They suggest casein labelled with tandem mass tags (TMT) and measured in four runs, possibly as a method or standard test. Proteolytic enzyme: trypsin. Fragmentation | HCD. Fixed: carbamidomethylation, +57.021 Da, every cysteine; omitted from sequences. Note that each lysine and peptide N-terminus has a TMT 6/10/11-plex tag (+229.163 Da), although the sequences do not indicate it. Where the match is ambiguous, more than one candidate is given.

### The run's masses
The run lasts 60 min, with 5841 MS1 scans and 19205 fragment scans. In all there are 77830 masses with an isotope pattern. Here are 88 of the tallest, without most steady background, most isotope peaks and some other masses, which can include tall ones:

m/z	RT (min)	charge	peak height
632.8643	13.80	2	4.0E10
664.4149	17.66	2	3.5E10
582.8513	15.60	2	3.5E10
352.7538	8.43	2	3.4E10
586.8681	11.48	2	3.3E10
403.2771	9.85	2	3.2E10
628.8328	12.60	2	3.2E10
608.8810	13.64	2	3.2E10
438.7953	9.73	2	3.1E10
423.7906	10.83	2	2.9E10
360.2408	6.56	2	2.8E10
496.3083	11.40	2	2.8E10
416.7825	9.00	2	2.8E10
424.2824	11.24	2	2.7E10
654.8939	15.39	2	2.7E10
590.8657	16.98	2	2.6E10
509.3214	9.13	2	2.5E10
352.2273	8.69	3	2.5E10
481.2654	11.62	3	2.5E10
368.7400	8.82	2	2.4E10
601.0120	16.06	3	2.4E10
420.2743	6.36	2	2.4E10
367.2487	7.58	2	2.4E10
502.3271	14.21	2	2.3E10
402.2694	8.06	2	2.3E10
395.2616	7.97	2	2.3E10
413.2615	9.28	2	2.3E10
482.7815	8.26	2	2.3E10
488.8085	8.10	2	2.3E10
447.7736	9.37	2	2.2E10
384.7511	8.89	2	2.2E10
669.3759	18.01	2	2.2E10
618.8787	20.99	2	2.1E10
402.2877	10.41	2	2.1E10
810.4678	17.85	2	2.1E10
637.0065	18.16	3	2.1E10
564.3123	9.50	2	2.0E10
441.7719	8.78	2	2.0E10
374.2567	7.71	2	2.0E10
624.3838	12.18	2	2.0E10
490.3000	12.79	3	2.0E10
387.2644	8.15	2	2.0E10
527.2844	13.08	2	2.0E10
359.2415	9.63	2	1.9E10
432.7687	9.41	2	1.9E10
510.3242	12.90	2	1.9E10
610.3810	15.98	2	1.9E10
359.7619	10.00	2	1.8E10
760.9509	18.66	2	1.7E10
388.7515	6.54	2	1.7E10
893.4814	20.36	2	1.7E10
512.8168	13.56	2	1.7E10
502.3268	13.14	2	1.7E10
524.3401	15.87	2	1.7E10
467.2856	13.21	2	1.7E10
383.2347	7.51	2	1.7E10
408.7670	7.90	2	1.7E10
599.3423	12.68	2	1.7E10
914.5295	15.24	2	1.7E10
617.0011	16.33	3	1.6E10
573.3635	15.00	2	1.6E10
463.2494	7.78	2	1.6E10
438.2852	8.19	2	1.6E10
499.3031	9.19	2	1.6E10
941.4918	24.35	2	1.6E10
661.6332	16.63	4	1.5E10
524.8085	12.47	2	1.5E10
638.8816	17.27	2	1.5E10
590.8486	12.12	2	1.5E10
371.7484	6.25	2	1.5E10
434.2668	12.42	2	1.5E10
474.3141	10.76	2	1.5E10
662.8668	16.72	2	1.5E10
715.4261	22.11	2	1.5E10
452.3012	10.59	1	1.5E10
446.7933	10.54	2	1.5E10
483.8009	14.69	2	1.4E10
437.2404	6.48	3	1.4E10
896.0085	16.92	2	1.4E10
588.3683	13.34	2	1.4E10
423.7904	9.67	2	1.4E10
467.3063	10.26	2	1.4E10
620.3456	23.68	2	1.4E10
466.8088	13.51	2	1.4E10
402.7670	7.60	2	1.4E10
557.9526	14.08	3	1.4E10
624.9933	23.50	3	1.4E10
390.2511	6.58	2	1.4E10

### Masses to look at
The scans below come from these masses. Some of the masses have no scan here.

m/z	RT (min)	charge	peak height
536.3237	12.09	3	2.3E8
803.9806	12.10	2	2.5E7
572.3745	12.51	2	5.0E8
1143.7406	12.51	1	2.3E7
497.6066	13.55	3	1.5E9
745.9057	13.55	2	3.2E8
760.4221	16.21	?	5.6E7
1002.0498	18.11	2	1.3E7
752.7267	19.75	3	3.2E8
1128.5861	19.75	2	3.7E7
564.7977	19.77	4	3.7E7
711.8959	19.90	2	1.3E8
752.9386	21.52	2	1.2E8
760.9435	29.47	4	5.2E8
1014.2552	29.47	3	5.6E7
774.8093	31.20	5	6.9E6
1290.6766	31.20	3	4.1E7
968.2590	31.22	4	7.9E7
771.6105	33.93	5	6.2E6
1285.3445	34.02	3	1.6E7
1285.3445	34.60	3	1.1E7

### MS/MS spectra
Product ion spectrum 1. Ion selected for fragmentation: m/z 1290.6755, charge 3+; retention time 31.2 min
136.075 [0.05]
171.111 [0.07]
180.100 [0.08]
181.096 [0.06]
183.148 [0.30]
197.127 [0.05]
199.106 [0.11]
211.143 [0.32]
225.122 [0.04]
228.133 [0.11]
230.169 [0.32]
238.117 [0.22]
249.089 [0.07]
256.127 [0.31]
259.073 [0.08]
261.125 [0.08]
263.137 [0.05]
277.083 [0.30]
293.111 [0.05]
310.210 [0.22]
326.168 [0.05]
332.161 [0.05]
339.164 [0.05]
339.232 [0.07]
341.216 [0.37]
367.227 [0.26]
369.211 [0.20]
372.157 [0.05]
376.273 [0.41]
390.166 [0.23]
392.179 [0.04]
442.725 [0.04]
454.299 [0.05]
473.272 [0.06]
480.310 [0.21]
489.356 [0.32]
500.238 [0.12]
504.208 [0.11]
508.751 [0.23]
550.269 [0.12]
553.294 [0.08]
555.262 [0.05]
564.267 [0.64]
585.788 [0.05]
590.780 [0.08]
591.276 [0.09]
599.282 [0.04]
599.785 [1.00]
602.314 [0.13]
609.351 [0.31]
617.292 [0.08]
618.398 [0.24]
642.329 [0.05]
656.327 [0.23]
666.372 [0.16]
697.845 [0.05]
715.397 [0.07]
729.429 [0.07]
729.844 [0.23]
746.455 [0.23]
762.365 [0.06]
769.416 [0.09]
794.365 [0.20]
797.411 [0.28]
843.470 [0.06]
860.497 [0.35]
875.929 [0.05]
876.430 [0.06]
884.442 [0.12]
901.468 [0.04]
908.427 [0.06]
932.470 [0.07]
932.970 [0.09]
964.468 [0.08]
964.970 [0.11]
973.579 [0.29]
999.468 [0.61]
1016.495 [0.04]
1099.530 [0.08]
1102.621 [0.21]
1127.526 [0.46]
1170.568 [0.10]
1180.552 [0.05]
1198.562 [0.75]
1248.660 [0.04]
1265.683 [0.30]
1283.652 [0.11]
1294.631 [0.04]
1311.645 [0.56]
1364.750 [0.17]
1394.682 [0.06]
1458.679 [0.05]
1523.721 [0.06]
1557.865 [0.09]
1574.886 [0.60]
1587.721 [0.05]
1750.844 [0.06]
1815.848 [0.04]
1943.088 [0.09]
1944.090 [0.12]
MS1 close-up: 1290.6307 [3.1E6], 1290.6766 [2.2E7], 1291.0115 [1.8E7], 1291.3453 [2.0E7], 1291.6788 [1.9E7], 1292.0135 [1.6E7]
Hits:
* HLEGMSDQAIM[Oxidation]ELNLPTGIPIVYELNQELK (firm)
Marked peaks: {"imm(Y)": 136.075, "internal GI": 171.111, "internal PT-H2O": 181.096, "internal LP-CO": 183.148, "internal PT": 199.106, "internal LP": 211.143, "internal LN": 228.133, "intact tag": 230.169, "internal PTG-H2O": 238.117, "internal M[Oxidation]E-CO": 249.089, "internal PTG": 256.127, "internal M[Oxidation]E-H2O": 259.073, "internal IM[Oxidation]": 261.125, "internal VY": 263.137, "internal M[Oxidation]E": 277.083, "internal YE": 293.111, "internal PIV": 310.210, "internal AIM[Oxidation]": 332.161, "a1": 339.232, "internal LNL": 341.216, "b1": 367.227, "internal LPTG": 369.211, "internal IM[Oxidation]E-H2O": 372.157, "y1": 376.273, "internal IM[Oxidation]E": 390.166, "internal VYE": 392.179, "b6^2": 442.725, "internal PIVY": 473.272, "b2": 480.310, "y2": 489.356, "b7^2": 500.238, "internal M[Oxidation]ELN": 504.208, "b8-H2O^2": 555.262, "b8^2": 564.267, "b9-H2O^2": 590.780, "b9-NH3^2": 591.276, "b9^2": 599.785, "internal PIVYE": 602.314, "b3": 609.351, "y3": 618.398, "b10^2": 656.327, "b4": 666.372, "internal PIVYEL": 715.397, "y4-NH3": 729.429, "b11^2": 729.844, "y4": 746.455, "a5": 769.416, "b12^2": 794.365, "b5": 797.411, "y5-NH3": 843.470, "y5": 860.497, "b6": 884.442, "b15^2": 964.468, "b15^2+i": 964.970, "y6": 973.579, "b7": 999.468, "a8": 1099.530, "y7": 1102.621, "b8": 1127.526, "a9": 1170.568, "b9-H2O": 1180.552, "b9": 1198.562, "y8-NH3": 1248.660, "y8": 1265.683, "a10": 1283.652, "b10-NH3": 1294.631, "b10": 1311.645, "y9": 1364.750, "b11-CH4SO": 1394.682, "b11": 1458.679, "b12-CH4SO": 1523.721, "y11-NH3": 1557.865, "y11": 1574.886, "b12": 1587.721, "b14-CH4SO": 1750.844, "y15": 1943.088, "y15+i": 1944.090}

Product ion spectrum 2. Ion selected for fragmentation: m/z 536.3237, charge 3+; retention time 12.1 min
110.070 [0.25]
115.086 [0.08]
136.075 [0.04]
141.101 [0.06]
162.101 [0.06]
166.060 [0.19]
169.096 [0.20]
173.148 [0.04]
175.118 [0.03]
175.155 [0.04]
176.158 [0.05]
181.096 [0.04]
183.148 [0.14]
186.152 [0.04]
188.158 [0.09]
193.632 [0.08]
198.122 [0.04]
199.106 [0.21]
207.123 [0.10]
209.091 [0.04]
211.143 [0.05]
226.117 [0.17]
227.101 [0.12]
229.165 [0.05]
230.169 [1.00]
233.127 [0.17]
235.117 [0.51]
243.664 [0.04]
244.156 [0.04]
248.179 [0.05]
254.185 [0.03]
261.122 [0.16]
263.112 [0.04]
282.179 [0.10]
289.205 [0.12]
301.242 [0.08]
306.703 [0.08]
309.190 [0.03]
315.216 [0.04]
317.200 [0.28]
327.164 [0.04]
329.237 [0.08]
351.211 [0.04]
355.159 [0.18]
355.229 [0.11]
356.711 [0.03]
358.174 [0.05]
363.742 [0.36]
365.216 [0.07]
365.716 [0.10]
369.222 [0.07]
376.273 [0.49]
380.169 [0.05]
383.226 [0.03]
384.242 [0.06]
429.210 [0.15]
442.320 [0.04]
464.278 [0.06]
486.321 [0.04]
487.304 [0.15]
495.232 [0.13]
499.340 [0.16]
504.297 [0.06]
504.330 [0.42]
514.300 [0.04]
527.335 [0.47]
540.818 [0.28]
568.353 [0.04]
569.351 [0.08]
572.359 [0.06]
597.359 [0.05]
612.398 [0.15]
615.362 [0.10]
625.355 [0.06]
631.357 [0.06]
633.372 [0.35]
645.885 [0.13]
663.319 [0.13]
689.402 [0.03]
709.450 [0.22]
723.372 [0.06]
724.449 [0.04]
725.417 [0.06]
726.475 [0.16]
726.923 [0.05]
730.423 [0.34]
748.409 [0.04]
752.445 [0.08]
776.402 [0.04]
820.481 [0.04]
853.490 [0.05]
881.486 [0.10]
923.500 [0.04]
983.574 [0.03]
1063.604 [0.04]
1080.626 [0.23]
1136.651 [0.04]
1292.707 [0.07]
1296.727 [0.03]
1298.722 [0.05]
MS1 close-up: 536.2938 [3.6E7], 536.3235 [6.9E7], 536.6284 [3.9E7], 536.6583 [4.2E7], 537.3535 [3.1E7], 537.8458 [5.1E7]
Hits:
* SPLPQEPPRK (firm)
Marked peaks: {"intact tag": 230.169, "a1": 289.205, "y3-NH3^2": 306.703, "y3^2": 315.216, "b1": 317.200, "internal PPR": 351.211, "internal PQE": 355.159, "y4-NH3^2": 355.229, "y4^2": 363.742, "y1": 376.273, "a3": 499.340, "b3": 527.335, "y7^2": 540.818, "y8^2": 597.359, "y3-NH3": 612.398, "y9^2": 645.885, "y4-NH3": 709.450, "a5": 724.449, "y4": 726.475, "b5": 752.445, "a6": 853.490, "b6": 881.486, "y6": 983.574, "y7-NH3": 1063.604, "y7": 1080.626}

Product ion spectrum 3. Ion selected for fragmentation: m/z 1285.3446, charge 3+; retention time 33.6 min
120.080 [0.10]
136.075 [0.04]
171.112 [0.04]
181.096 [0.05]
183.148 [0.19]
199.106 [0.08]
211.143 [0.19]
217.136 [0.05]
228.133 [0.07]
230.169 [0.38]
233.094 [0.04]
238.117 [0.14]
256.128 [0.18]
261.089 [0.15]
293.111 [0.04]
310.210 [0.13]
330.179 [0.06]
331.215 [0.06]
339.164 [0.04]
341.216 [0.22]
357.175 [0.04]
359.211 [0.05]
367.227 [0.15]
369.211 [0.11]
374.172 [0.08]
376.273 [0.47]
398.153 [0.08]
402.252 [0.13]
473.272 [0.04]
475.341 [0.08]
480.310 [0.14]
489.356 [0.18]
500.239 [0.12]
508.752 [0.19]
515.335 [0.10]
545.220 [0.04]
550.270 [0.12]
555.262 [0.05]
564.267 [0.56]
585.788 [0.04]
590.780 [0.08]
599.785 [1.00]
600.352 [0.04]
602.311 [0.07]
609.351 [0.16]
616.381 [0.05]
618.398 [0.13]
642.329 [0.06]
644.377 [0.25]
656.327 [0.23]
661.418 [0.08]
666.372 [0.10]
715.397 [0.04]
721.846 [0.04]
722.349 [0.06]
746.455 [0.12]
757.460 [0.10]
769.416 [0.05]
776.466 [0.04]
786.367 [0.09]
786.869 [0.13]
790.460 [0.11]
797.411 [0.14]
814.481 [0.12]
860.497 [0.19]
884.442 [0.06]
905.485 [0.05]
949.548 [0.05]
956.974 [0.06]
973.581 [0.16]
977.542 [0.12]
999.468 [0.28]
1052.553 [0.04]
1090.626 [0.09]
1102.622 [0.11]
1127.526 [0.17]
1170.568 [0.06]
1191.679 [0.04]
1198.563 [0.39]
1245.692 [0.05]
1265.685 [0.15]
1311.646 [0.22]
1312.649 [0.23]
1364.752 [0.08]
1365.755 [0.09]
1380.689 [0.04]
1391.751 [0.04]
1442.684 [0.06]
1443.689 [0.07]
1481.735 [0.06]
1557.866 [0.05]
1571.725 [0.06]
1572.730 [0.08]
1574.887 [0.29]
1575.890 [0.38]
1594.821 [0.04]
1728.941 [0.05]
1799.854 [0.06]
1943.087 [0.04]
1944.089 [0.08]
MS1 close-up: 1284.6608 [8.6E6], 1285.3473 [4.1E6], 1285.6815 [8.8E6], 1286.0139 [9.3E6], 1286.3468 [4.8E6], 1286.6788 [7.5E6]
Compared with scan 1, this peptide measures about 15.99 Da lighter. The peaks in common include scan 1's y4, y5, y6, y7, y8, y9, y11 and y15. Moved by the same mass, divided by the ion's charge: scan 1's b11 to 1442.684, b11^2 to 721.846, b12 to 1571.725, b12^2 to 786.367.
Hits:
* HLEGMSDQAIMELNLPTGIPIVYELNQELK (firm)
Marked peaks: {"imm(Y)": 136.075, "internal GI": 171.112, "internal PT-H2O": 181.096, "internal LP-CO": 183.148, "internal PT": 199.106, "internal LP": 211.143, "internal LN": 228.133, "intact tag": 230.169, "internal ME-CO": 233.094, "internal PTG-H2O": 238.117, "internal PTG": 256.128, "internal ME": 261.089, "internal YE": 293.111, "internal PIV": 310.210, "internal ELN-H2O": 339.164, "internal LNL": 341.216, "internal ELN": 357.175, "b1": 367.227, "internal LPTG": 369.211, "internal IME": 374.172, "y1": 376.273, "internal PIVY": 473.272, "b2": 480.310, "y2": 489.356, "b7^2": 500.239, "b8-H2O^2": 555.262, "b8^2": 564.267, "b9-H2O^2": 590.780, "b9^2": 599.785, "internal PIVYE": 602.311, "b3": 609.351, "y3": 618.398, "b10^2": 656.327, "b4": 666.372, "internal PIVYEL": 715.397, "b11^2": 721.846, "b11^2+i": 722.349, "y4": 746.455, "a5": 769.416, "b12^2": 786.367, "b12^2+i": 786.869, "b5": 797.411, "y5": 860.497, "b6": 884.442, "y6": 973.581, "b7": 999.468, "y7": 1102.622, "b8": 1127.526, "a9": 1170.568, "b9": 1198.563, "y8": 1265.685, "b10": 1311.646, "b10+i": 1312.649, "y9": 1364.752, "y9+i": 1365.755, "b11": 1442.684, "b11+i": 1443.689, "y11-NH3": 1557.866, "b12": 1571.725, "b12+i": 1572.730, "y11": 1574.887, "y11+i": 1575.890, "y26^2": 1594.821, "y15": 1943.087, "y15+i": 1944.089}

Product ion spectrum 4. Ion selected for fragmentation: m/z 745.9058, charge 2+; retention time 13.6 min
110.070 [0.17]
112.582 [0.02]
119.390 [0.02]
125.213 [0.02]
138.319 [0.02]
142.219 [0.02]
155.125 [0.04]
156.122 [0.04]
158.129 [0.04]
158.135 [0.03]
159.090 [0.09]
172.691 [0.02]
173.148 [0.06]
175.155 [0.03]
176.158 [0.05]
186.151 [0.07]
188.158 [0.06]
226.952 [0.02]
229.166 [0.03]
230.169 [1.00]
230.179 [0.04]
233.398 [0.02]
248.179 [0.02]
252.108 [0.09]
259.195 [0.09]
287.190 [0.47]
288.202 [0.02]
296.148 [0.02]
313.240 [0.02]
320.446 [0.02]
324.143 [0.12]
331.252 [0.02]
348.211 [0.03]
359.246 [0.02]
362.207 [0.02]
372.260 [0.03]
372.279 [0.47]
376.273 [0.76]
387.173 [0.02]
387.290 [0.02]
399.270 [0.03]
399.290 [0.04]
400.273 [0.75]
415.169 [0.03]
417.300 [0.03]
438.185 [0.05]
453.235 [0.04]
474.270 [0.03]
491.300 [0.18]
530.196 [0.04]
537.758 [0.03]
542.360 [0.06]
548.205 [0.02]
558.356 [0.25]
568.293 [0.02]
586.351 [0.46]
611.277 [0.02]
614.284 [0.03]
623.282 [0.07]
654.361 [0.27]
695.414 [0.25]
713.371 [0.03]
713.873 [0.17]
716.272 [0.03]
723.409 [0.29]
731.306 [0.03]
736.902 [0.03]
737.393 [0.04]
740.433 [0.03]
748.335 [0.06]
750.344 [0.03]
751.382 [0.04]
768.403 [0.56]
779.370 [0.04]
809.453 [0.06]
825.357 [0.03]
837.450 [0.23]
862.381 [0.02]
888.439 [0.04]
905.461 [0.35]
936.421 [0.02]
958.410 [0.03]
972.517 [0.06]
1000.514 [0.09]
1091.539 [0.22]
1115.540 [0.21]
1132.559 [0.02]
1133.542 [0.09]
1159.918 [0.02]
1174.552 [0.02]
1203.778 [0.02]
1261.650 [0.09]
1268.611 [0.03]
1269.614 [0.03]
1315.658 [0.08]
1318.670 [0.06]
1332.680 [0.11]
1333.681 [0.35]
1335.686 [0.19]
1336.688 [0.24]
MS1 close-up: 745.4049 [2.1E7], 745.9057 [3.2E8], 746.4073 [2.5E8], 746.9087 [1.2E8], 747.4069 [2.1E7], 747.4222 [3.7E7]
Hits:
* GIWHNYDK (firm)
Marked peaks: {"imm(H)": 110.070, "imm(W)": 159.090, "intact tag": 230.169, "internal HN": 252.108, "a1": 259.195, "b1": 287.190, "internal WH-CO": 296.148, "internal WH": 324.143, "y1-NH3": 359.246, "b4^2": 362.207, "a2": 372.279, "y1": 376.273, "b2": 400.273, "internal HNY": 415.169, "internal WHN": 438.185, "y5^2": 453.235, "y2-NH3": 474.270, "y2": 491.300, "internal HNYD": 530.196, "y6-NH3^2": 537.758, "a3": 558.356, "b3": 586.351, "y3": 654.361, "a4": 695.414, "b4": 723.409, "parent-H2O^2": 736.902, "parent-NH3^2": 737.393, "y4-NH3": 751.382, "y4": 768.403, "a5": 809.453, "b5": 837.450, "y5-NH3": 888.439, "y5": 905.461, "a6": 972.517, "b6": 1000.514, "y6": 1091.539, "b7": 1115.540}

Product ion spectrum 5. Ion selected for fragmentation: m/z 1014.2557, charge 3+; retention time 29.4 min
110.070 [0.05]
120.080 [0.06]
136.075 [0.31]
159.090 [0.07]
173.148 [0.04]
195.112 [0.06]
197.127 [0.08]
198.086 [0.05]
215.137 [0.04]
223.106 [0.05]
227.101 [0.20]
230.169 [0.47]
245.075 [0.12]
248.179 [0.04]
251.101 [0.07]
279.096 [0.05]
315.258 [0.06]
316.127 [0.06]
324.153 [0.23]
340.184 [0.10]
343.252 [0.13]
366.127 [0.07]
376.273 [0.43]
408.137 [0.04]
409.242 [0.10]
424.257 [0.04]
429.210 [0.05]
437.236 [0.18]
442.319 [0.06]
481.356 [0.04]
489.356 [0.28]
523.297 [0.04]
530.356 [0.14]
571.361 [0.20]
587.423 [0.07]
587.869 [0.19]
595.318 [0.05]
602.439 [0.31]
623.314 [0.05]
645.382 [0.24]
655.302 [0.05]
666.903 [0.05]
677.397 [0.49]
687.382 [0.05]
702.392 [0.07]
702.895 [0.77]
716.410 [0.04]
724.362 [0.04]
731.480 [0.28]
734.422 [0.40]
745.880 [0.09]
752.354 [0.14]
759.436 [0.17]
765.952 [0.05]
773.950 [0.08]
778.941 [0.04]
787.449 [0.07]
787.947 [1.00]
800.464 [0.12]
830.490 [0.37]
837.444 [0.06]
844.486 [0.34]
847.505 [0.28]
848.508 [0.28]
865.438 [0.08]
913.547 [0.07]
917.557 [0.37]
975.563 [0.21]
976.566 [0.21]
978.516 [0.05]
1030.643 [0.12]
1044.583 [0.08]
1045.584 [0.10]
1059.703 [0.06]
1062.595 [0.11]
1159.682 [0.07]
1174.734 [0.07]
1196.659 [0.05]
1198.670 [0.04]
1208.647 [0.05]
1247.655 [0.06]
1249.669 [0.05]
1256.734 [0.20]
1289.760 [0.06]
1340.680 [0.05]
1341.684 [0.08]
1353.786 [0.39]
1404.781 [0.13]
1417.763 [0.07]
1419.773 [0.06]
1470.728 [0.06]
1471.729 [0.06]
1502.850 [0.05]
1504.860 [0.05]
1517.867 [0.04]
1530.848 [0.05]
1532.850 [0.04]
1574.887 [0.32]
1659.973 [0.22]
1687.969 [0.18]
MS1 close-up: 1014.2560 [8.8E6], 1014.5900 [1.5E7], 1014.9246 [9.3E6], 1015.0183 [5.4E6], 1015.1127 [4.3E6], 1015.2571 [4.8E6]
Hits:
* KKDDDDLGIPPEIWELLK (firm)
Marked peaks: {"imm(W)": 159.090, "internal PP": 195.112, "internal PE": 227.101, "intact tag": 230.169, "internal WE": 316.127, "internal PPE": 324.153, "internal PEI": 340.184, "y1": 376.273, "internal EIW": 429.210, "internal IPPE": 437.236, "y2": 489.356, "b3^2": 530.356, "b1": 587.423, "b4^2": 587.869, "y3": 602.439, "internal PPEIW": 623.314, "b5^2": 645.382, "internal PEIWE": 655.302, "y9^2": 677.397, "b6^2": 702.895, "y4": 731.480, "internal PPEIWE": 752.354, "b7^2": 759.436, "b8-H2O^2": 778.941, "b8^2": 787.947, "b9^2": 844.486, "y5": 917.557, "y6": 1030.643, "b3": 1059.703, "b13^2": 1062.595, "y7": 1159.682, "b4": 1174.734, "y8": 1256.734, "b5": 1289.760, "y9": 1353.786, "b6": 1404.781, "b7": 1517.867, "b8": 1574.887, "a9": 1659.973, "b9": 1687.969}

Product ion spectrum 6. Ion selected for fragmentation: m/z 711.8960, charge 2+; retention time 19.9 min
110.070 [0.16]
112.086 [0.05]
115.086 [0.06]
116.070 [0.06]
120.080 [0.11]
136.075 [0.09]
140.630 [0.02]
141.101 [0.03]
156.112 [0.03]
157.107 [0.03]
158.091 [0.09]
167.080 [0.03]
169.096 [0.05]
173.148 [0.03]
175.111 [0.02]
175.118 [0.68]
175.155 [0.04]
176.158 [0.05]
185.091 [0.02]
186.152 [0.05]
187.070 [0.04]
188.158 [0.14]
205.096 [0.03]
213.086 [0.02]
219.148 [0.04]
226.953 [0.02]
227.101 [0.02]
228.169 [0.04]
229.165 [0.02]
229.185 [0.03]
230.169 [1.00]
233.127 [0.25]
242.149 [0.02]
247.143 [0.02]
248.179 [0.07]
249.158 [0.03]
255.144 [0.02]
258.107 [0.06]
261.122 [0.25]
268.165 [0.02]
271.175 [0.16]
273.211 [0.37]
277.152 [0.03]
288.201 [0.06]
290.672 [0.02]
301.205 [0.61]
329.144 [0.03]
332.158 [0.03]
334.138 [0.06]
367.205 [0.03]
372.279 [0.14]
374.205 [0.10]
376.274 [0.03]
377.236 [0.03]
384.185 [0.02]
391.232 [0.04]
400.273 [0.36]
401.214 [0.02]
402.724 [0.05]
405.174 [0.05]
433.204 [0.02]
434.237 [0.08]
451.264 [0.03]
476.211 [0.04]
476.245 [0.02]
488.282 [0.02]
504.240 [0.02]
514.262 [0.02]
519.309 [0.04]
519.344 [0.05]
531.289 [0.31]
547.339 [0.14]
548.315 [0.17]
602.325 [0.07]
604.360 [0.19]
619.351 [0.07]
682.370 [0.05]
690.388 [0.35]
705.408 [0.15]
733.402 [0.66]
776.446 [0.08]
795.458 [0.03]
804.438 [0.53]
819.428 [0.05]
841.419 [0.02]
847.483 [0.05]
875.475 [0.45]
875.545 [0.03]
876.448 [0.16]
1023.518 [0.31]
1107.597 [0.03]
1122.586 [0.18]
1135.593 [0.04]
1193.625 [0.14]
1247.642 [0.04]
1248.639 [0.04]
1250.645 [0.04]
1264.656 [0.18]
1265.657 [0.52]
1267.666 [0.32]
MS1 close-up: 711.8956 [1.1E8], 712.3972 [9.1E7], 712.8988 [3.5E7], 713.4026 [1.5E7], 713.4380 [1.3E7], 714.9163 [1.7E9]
Hits:
* AVFGEAAPYLR (firm)
Marked peaks: {"imm(R-NH3)": 112.086, "imm(F)": 120.080, "imm(Y)": 136.075, "internal AP-CO": 141.101, "y1-H2O": 157.107, "y1-NH3": 158.091, "internal AP": 169.096, "y1": 175.118, "internal GE": 187.070, "internal FG": 205.096, "internal VF-CO": 219.148, "intact tag": 230.169, "internal PY-CO": 233.127, "internal VF": 247.143, "internal YL-CO": 249.158, "internal GEA": 258.107, "internal PY": 261.122, "y2-NH3": 271.175, "a1": 273.211, "internal YL": 277.152, "y2": 288.201, "b1": 301.205, "internal GEAA": 329.144, "internal APY": 332.158, "internal FGE": 334.138, "a2": 372.279, "internal PYL": 374.205, "b2": 400.273, "y7-H2O^2": 401.214, "internal FGEA": 405.174, "internal VFGE": 433.204, "y3-NH3": 434.237, "y3": 451.264, "a3": 519.344, "y4-NH3": 531.289, "b3": 547.339, "y4": 548.315, "y5-NH3": 602.325, "b4": 604.360, "y5": 619.351, "y6": 690.388, "a5": 705.408, "b5": 733.402, "a6": 776.446, "b6": 804.438, "y7": 819.428, "a7": 847.483, "b7": 875.475, "y8": 876.448, "y9": 1023.518, "a9": 1107.597, "y10": 1122.586, "b9": 1135.593}

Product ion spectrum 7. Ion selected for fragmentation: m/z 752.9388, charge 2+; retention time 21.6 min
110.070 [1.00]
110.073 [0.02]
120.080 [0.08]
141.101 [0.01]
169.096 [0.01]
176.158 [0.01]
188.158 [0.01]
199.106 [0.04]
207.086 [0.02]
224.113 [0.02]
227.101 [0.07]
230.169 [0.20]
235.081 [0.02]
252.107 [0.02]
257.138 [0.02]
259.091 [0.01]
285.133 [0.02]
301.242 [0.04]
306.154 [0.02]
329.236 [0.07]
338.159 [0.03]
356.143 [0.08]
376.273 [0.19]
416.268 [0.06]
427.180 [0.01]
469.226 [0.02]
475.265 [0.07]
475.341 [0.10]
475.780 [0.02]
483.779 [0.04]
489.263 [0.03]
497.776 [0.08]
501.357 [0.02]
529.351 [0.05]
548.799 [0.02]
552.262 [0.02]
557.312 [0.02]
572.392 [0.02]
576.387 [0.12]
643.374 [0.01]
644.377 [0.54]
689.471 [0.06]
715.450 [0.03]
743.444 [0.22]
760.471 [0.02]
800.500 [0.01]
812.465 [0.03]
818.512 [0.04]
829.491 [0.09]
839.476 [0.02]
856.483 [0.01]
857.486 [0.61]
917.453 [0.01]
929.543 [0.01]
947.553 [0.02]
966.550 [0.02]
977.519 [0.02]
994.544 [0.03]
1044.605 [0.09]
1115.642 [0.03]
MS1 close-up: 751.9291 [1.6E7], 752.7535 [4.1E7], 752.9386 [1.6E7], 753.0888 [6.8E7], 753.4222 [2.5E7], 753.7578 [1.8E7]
Hits:
* IEQAMDLVK (speculative)
Marked peaks: {"intact tag": 230.169, "y1": 376.273, "y2": 475.341, "b6": 917.453}

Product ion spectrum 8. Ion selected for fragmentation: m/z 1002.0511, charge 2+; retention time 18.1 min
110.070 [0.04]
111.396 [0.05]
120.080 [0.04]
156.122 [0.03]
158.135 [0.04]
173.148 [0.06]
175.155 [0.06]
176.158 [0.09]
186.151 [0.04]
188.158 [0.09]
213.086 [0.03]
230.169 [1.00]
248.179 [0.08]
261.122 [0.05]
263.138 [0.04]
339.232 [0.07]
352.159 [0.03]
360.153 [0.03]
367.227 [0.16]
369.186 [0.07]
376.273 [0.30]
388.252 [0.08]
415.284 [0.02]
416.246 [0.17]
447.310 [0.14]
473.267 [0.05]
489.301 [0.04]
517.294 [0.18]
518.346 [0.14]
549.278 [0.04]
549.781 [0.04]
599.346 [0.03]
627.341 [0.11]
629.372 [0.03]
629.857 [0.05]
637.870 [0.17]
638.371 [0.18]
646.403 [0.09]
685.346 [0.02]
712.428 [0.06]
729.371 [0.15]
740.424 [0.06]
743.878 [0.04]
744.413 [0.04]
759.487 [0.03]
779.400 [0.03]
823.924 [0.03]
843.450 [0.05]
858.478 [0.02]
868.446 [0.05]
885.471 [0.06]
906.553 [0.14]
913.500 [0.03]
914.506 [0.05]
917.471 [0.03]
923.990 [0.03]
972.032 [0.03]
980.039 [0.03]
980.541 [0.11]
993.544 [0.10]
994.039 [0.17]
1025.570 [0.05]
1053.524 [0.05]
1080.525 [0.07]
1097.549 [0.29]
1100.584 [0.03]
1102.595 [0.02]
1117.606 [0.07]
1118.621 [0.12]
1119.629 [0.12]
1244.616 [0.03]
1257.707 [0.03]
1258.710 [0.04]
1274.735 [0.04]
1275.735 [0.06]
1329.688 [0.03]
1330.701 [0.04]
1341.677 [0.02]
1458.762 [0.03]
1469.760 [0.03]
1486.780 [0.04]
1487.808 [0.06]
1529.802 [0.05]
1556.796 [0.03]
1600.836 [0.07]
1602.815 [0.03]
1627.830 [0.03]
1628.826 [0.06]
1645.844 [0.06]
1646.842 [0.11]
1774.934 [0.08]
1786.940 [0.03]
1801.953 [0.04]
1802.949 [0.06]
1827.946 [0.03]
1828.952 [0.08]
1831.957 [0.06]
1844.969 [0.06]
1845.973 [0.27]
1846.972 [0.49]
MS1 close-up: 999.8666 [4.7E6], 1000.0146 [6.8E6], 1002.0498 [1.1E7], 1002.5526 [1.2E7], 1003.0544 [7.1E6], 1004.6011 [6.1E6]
Hits:
* WTPDRPDFLQAAK (tentative)
* WTPDRPDFIQAAK (tentative)
Mass alone cannot separate the I and L versions.
Marked peaks, taking the likeliest candidate: {"imm(F)": 120.080, "intact tag": 230.169, "internal PDF": 360.153, "internal PDR": 369.186, "y1": 376.273, "a1": 388.252, "b1": 416.246, "y2": 447.310, "a2": 489.301, "b2": 517.294, "y3": 518.346, "b7^2": 549.278, "b7^2+i": 549.781, "y4-NH3": 629.372, "y9^2": 637.870, "y9^2+i": 638.371, "y4": 646.403, "b4": 729.371, "y5": 759.487, "b5-NH3": 868.446, "b5": 885.471, "y6": 906.553, "parent-NH3^2": 993.544, "parent-NH3^2+i": 994.039, "b7-NH3": 1080.525, "b7": 1097.549, "b8": 1244.616, "y9-NH3": 1257.707, "y9-NH3+i": 1258.710, "y9": 1274.735, "y9+i": 1275.735, "b11": 1556.796, "b12": 1627.830, "b12+i": 1628.826}

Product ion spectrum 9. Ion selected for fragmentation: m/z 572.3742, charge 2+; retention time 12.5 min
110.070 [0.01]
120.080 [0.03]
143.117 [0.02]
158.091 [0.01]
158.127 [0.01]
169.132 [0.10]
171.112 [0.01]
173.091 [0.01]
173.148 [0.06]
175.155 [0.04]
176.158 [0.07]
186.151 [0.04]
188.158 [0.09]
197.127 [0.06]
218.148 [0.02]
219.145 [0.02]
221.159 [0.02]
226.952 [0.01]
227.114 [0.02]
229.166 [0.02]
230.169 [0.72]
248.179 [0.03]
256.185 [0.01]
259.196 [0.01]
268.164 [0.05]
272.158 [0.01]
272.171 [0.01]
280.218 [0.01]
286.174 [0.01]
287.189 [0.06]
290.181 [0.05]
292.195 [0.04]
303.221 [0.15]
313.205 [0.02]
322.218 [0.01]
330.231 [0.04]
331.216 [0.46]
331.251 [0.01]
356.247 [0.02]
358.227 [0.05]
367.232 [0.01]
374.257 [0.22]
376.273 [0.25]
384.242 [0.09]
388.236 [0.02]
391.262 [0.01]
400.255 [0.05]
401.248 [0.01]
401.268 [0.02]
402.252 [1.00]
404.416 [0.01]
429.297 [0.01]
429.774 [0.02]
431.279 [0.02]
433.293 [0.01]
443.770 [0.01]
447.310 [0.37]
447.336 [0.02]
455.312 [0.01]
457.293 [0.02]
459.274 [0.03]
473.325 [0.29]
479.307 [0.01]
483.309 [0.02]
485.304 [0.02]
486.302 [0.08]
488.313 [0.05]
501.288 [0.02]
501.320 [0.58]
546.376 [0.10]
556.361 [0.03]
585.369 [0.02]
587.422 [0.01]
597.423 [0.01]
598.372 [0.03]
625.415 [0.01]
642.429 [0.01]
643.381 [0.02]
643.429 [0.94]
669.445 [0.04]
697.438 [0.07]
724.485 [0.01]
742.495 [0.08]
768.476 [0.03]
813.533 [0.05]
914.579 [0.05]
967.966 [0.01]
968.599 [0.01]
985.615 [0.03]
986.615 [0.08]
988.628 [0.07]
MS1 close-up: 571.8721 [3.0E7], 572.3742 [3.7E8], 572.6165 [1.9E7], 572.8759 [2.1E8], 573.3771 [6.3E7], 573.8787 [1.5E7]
Hits:
* TAVPVAK (firm)
Marked peaks: {"internal AV-CO": 143.117, "internal VP-CO": 169.132, "internal AV": 171.112, "internal VP": 197.127, "intact tag": 230.169, "internal AVP": 268.164, "a1": 303.221, "y4^2": 322.218, "b1": 331.216, "internal AVPV": 367.232, "a2": 374.257, "y1": 376.273, "b2-H2O": 384.242, "b2": 402.252, "y2-H2O": 429.297, "y2": 447.310, "a3": 473.325, "b3-H2O": 483.309, "b3": 501.320, "y3": 546.376, "b4": 598.372, "y4-H2O": 625.415, "y4": 643.429, "a5": 669.445, "b5": 697.438, "y5": 742.495, "b6": 768.476, "y6": 813.533}

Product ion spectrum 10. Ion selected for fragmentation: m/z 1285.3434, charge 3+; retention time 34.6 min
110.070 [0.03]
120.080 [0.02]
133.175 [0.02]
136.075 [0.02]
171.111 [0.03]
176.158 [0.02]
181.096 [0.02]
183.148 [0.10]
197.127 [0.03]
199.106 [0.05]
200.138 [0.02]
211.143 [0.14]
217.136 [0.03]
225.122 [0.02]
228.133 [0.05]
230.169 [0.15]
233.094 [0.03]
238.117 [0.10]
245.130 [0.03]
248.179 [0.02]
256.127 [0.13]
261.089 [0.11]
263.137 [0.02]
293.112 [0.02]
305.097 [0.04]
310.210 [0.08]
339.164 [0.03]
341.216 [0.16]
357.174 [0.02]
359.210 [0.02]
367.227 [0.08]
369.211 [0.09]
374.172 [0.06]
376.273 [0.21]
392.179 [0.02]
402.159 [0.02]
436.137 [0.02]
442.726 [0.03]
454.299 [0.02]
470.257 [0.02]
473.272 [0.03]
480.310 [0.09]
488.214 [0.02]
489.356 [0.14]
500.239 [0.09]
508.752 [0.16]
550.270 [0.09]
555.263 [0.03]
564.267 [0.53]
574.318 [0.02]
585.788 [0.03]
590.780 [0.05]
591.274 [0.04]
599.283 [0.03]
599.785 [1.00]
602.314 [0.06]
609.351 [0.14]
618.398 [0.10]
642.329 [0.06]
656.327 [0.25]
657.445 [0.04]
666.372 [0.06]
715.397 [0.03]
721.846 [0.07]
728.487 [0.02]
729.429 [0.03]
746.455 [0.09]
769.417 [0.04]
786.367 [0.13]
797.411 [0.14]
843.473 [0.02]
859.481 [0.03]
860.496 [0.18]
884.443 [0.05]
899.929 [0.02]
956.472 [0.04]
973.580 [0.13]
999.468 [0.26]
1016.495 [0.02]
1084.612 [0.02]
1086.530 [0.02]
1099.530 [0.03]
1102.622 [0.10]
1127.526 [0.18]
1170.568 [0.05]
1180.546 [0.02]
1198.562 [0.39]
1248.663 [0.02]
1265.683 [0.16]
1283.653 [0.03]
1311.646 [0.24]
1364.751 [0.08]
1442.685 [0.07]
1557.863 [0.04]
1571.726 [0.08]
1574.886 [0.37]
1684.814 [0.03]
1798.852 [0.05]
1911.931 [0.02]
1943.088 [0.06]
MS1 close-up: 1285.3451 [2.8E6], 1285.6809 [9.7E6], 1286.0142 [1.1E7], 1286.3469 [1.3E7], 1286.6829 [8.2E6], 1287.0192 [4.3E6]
The same precursor as scan 3. The peaks in common include that scan's y4, y5, y6, y7, y8, y9, y11 and y15.
Hits:
* HLEGMSDQAIMELNLPTGIPIVYELNQELK (firm)
Marked peaks: {"imm(H)": 110.070, "imm(Y)": 136.075, "internal GI": 171.111, "internal PT-H2O": 181.096, "internal LP-CO": 183.148, "internal PT": 199.106, "internal LN-CO": 200.138, "internal LP": 211.143, "internal IM-CO": 217.136, "internal LN": 228.133, "intact tag": 230.169, "internal ME-CO": 233.094, "internal PTG-H2O": 238.117, "internal IM": 245.130, "internal PTG": 256.127, "internal ME": 261.089, "internal VY": 263.137, "internal YE": 293.112, "internal PIV": 310.210, "internal ELN-H2O": 339.164, "internal LNL": 341.216, "internal ELN": 357.174, "b1": 367.227, "internal LPTG": 369.211, "internal IME": 374.172, "y1": 376.273, "internal VYE": 392.179, "internal SDQA": 402.159, "b6^2": 442.726, "internal ELNL": 470.257, "internal PIVY": 473.272, "b2": 480.310, "internal MELN": 488.214, "y2": 489.356, "b7^2": 500.239, "b8-H2O^2": 555.263, "b8^2": 564.267, "b9-H2O^2": 590.780, "b9-NH3^2": 591.274, "b9^2": 599.785, "internal PIVYE": 602.314, "b3": 609.351, "y3": 618.398, "b10^2": 656.327, "b4": 666.372, "internal PIVYEL": 715.397, "b11^2": 721.846, "y4-NH3": 729.429, "y4": 746.455, "a5": 769.417, "b12^2": 786.367, "b5": 797.411, "y5-NH3": 843.473, "y5": 860.496, "b6": 884.443, "b14^2": 899.929, "b15^2": 956.472, "y6": 973.580, "b7": 999.468, "y7-H2O": 1084.612, "a8": 1099.530, "y7": 1102.622, "b8": 1127.526, "a9": 1170.568, "b9-H2O": 1180.546, "b9": 1198.562, "y8-NH3": 1248.663, "y8": 1265.683, "a10": 1283.653, "b10": 1311.646, "y9": 1364.751, "b11": 1442.685, "y11-NH3": 1557.863, "b12": 1571.726, "y11": 1574.886, "b13": 1684.814, "b14": 1798.852, "b15": 1911.931, "y15": 1943.088}

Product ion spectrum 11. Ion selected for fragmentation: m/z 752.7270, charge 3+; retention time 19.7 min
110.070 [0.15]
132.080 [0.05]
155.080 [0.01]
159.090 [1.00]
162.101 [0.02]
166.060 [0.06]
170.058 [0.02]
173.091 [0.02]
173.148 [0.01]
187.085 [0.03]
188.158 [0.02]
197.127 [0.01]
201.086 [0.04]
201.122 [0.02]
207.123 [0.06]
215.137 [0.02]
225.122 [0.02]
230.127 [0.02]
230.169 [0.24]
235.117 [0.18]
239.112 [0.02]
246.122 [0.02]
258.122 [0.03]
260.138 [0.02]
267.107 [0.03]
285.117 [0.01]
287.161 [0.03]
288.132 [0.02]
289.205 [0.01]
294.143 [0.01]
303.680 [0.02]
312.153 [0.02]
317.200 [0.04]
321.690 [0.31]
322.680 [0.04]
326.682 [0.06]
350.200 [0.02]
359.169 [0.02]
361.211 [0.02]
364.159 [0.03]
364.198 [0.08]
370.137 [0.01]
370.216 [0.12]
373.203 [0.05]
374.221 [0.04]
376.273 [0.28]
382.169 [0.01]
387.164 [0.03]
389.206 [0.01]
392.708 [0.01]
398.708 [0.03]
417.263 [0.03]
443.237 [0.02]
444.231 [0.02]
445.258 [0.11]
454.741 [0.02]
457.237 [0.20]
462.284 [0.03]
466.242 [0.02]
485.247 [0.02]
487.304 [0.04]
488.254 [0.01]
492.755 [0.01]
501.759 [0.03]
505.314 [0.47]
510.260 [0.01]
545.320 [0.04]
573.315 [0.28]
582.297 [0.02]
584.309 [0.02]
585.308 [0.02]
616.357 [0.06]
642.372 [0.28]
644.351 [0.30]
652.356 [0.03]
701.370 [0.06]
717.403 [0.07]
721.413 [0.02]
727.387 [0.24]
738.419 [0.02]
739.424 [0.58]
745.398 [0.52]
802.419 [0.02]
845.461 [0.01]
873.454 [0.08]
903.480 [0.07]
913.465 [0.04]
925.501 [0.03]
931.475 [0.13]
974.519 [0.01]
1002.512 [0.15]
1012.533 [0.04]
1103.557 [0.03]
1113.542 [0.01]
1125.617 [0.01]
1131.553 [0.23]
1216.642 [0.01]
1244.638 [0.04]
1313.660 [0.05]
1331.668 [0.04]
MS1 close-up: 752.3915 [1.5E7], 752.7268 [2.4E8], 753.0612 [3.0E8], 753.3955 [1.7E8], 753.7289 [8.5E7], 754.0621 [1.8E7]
Hits:
* SGAQATWAELSWPHEK (firm)
Marked peaks: {"imm(H)": 110.070, "internal AT-H2O": 155.080, "imm(W)": 159.090, "internal AT": 173.091, "internal AE": 201.086, "internal LS": 201.122, "internal PH-CO": 207.123, "internal WA-CO": 230.127, "intact tag": 230.169, "internal PH": 235.117, "internal HE-CO": 239.112, "internal WA": 258.122, "internal TW-CO": 260.138, "internal HE": 267.107, "internal TW": 288.132, "a1": 289.205, "b1": 317.200, "y3^2": 321.690, "internal ATW": 359.169, "y4-H2O^2": 361.211, "internal PHE": 364.159, "y4^2": 370.216, "b2": 374.221, "y1": 376.273, "internal WAE": 387.164, "a3": 417.263, "b3": 445.258, "y5-NH3^2": 454.741, "y2-H2O": 487.304, "y2": 505.314, "a4": 545.320, "b4": 573.315, "a5": 616.357, "y3": 642.372, "b5": 644.351, "a6": 717.403, "y4-H2O": 721.413, "b6-H2O": 727.387, "y4": 739.424, "b6": 745.398, "a7": 903.480, "b7-H2O": 913.465, "y5": 925.501, "b7": 931.475, "a8": 974.519, "b8": 1002.512, "y6": 1012.533, "a9": 1103.557, "b9-H2O": 1113.542, "y7": 1125.617, "b9": 1131.553, "a10": 1216.642, "b10": 1244.638, "b11-H2O": 1313.660, "b11": 1331.668}

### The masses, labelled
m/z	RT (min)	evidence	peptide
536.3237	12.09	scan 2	SPLPQEPPRK
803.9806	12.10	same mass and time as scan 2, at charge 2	SPLPQEPPRK
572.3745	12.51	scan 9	TAVPVAK
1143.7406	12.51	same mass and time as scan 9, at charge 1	TAVPVAK
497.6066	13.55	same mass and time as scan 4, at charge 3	GIWHNYDK
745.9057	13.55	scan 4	GIWHNYDK
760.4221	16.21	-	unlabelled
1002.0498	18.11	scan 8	WTPDRPDFLQAAK (I or L uncertain)
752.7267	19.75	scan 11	SGAQATWAELSWPHEK
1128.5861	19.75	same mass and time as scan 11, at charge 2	SGAQATWAELSWPHEK
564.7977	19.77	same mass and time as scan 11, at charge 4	SGAQATWAELSWPHEK
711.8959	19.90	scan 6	AVFGEAAPYLR
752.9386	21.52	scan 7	IEQAMDLVK (only a guess)
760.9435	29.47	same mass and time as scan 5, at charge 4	KKDDDDLGIPPEIWELLK
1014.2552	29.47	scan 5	KKDDDDLGIPPEIWELLK
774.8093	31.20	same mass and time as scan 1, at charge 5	HLEGMSDQAIM[Oxidation]ELNLPTGIPIVYELNQELK
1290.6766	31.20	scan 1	HLEGMSDQAIM[Oxidation]ELNLPTGIPIVYELNQELK
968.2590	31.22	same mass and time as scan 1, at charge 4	HLEGMSDQAIM[Oxidation]ELNLPTGIPIVYELNQELK
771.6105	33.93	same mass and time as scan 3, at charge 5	HLEGMSDQAIMELNLPTGIPIVYELNQELK
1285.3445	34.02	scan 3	HLEGMSDQAIMELNLPTGIPIVYELNQELK
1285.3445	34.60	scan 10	HLEGMSDQAIMELNLPTGIPIVYELNQELK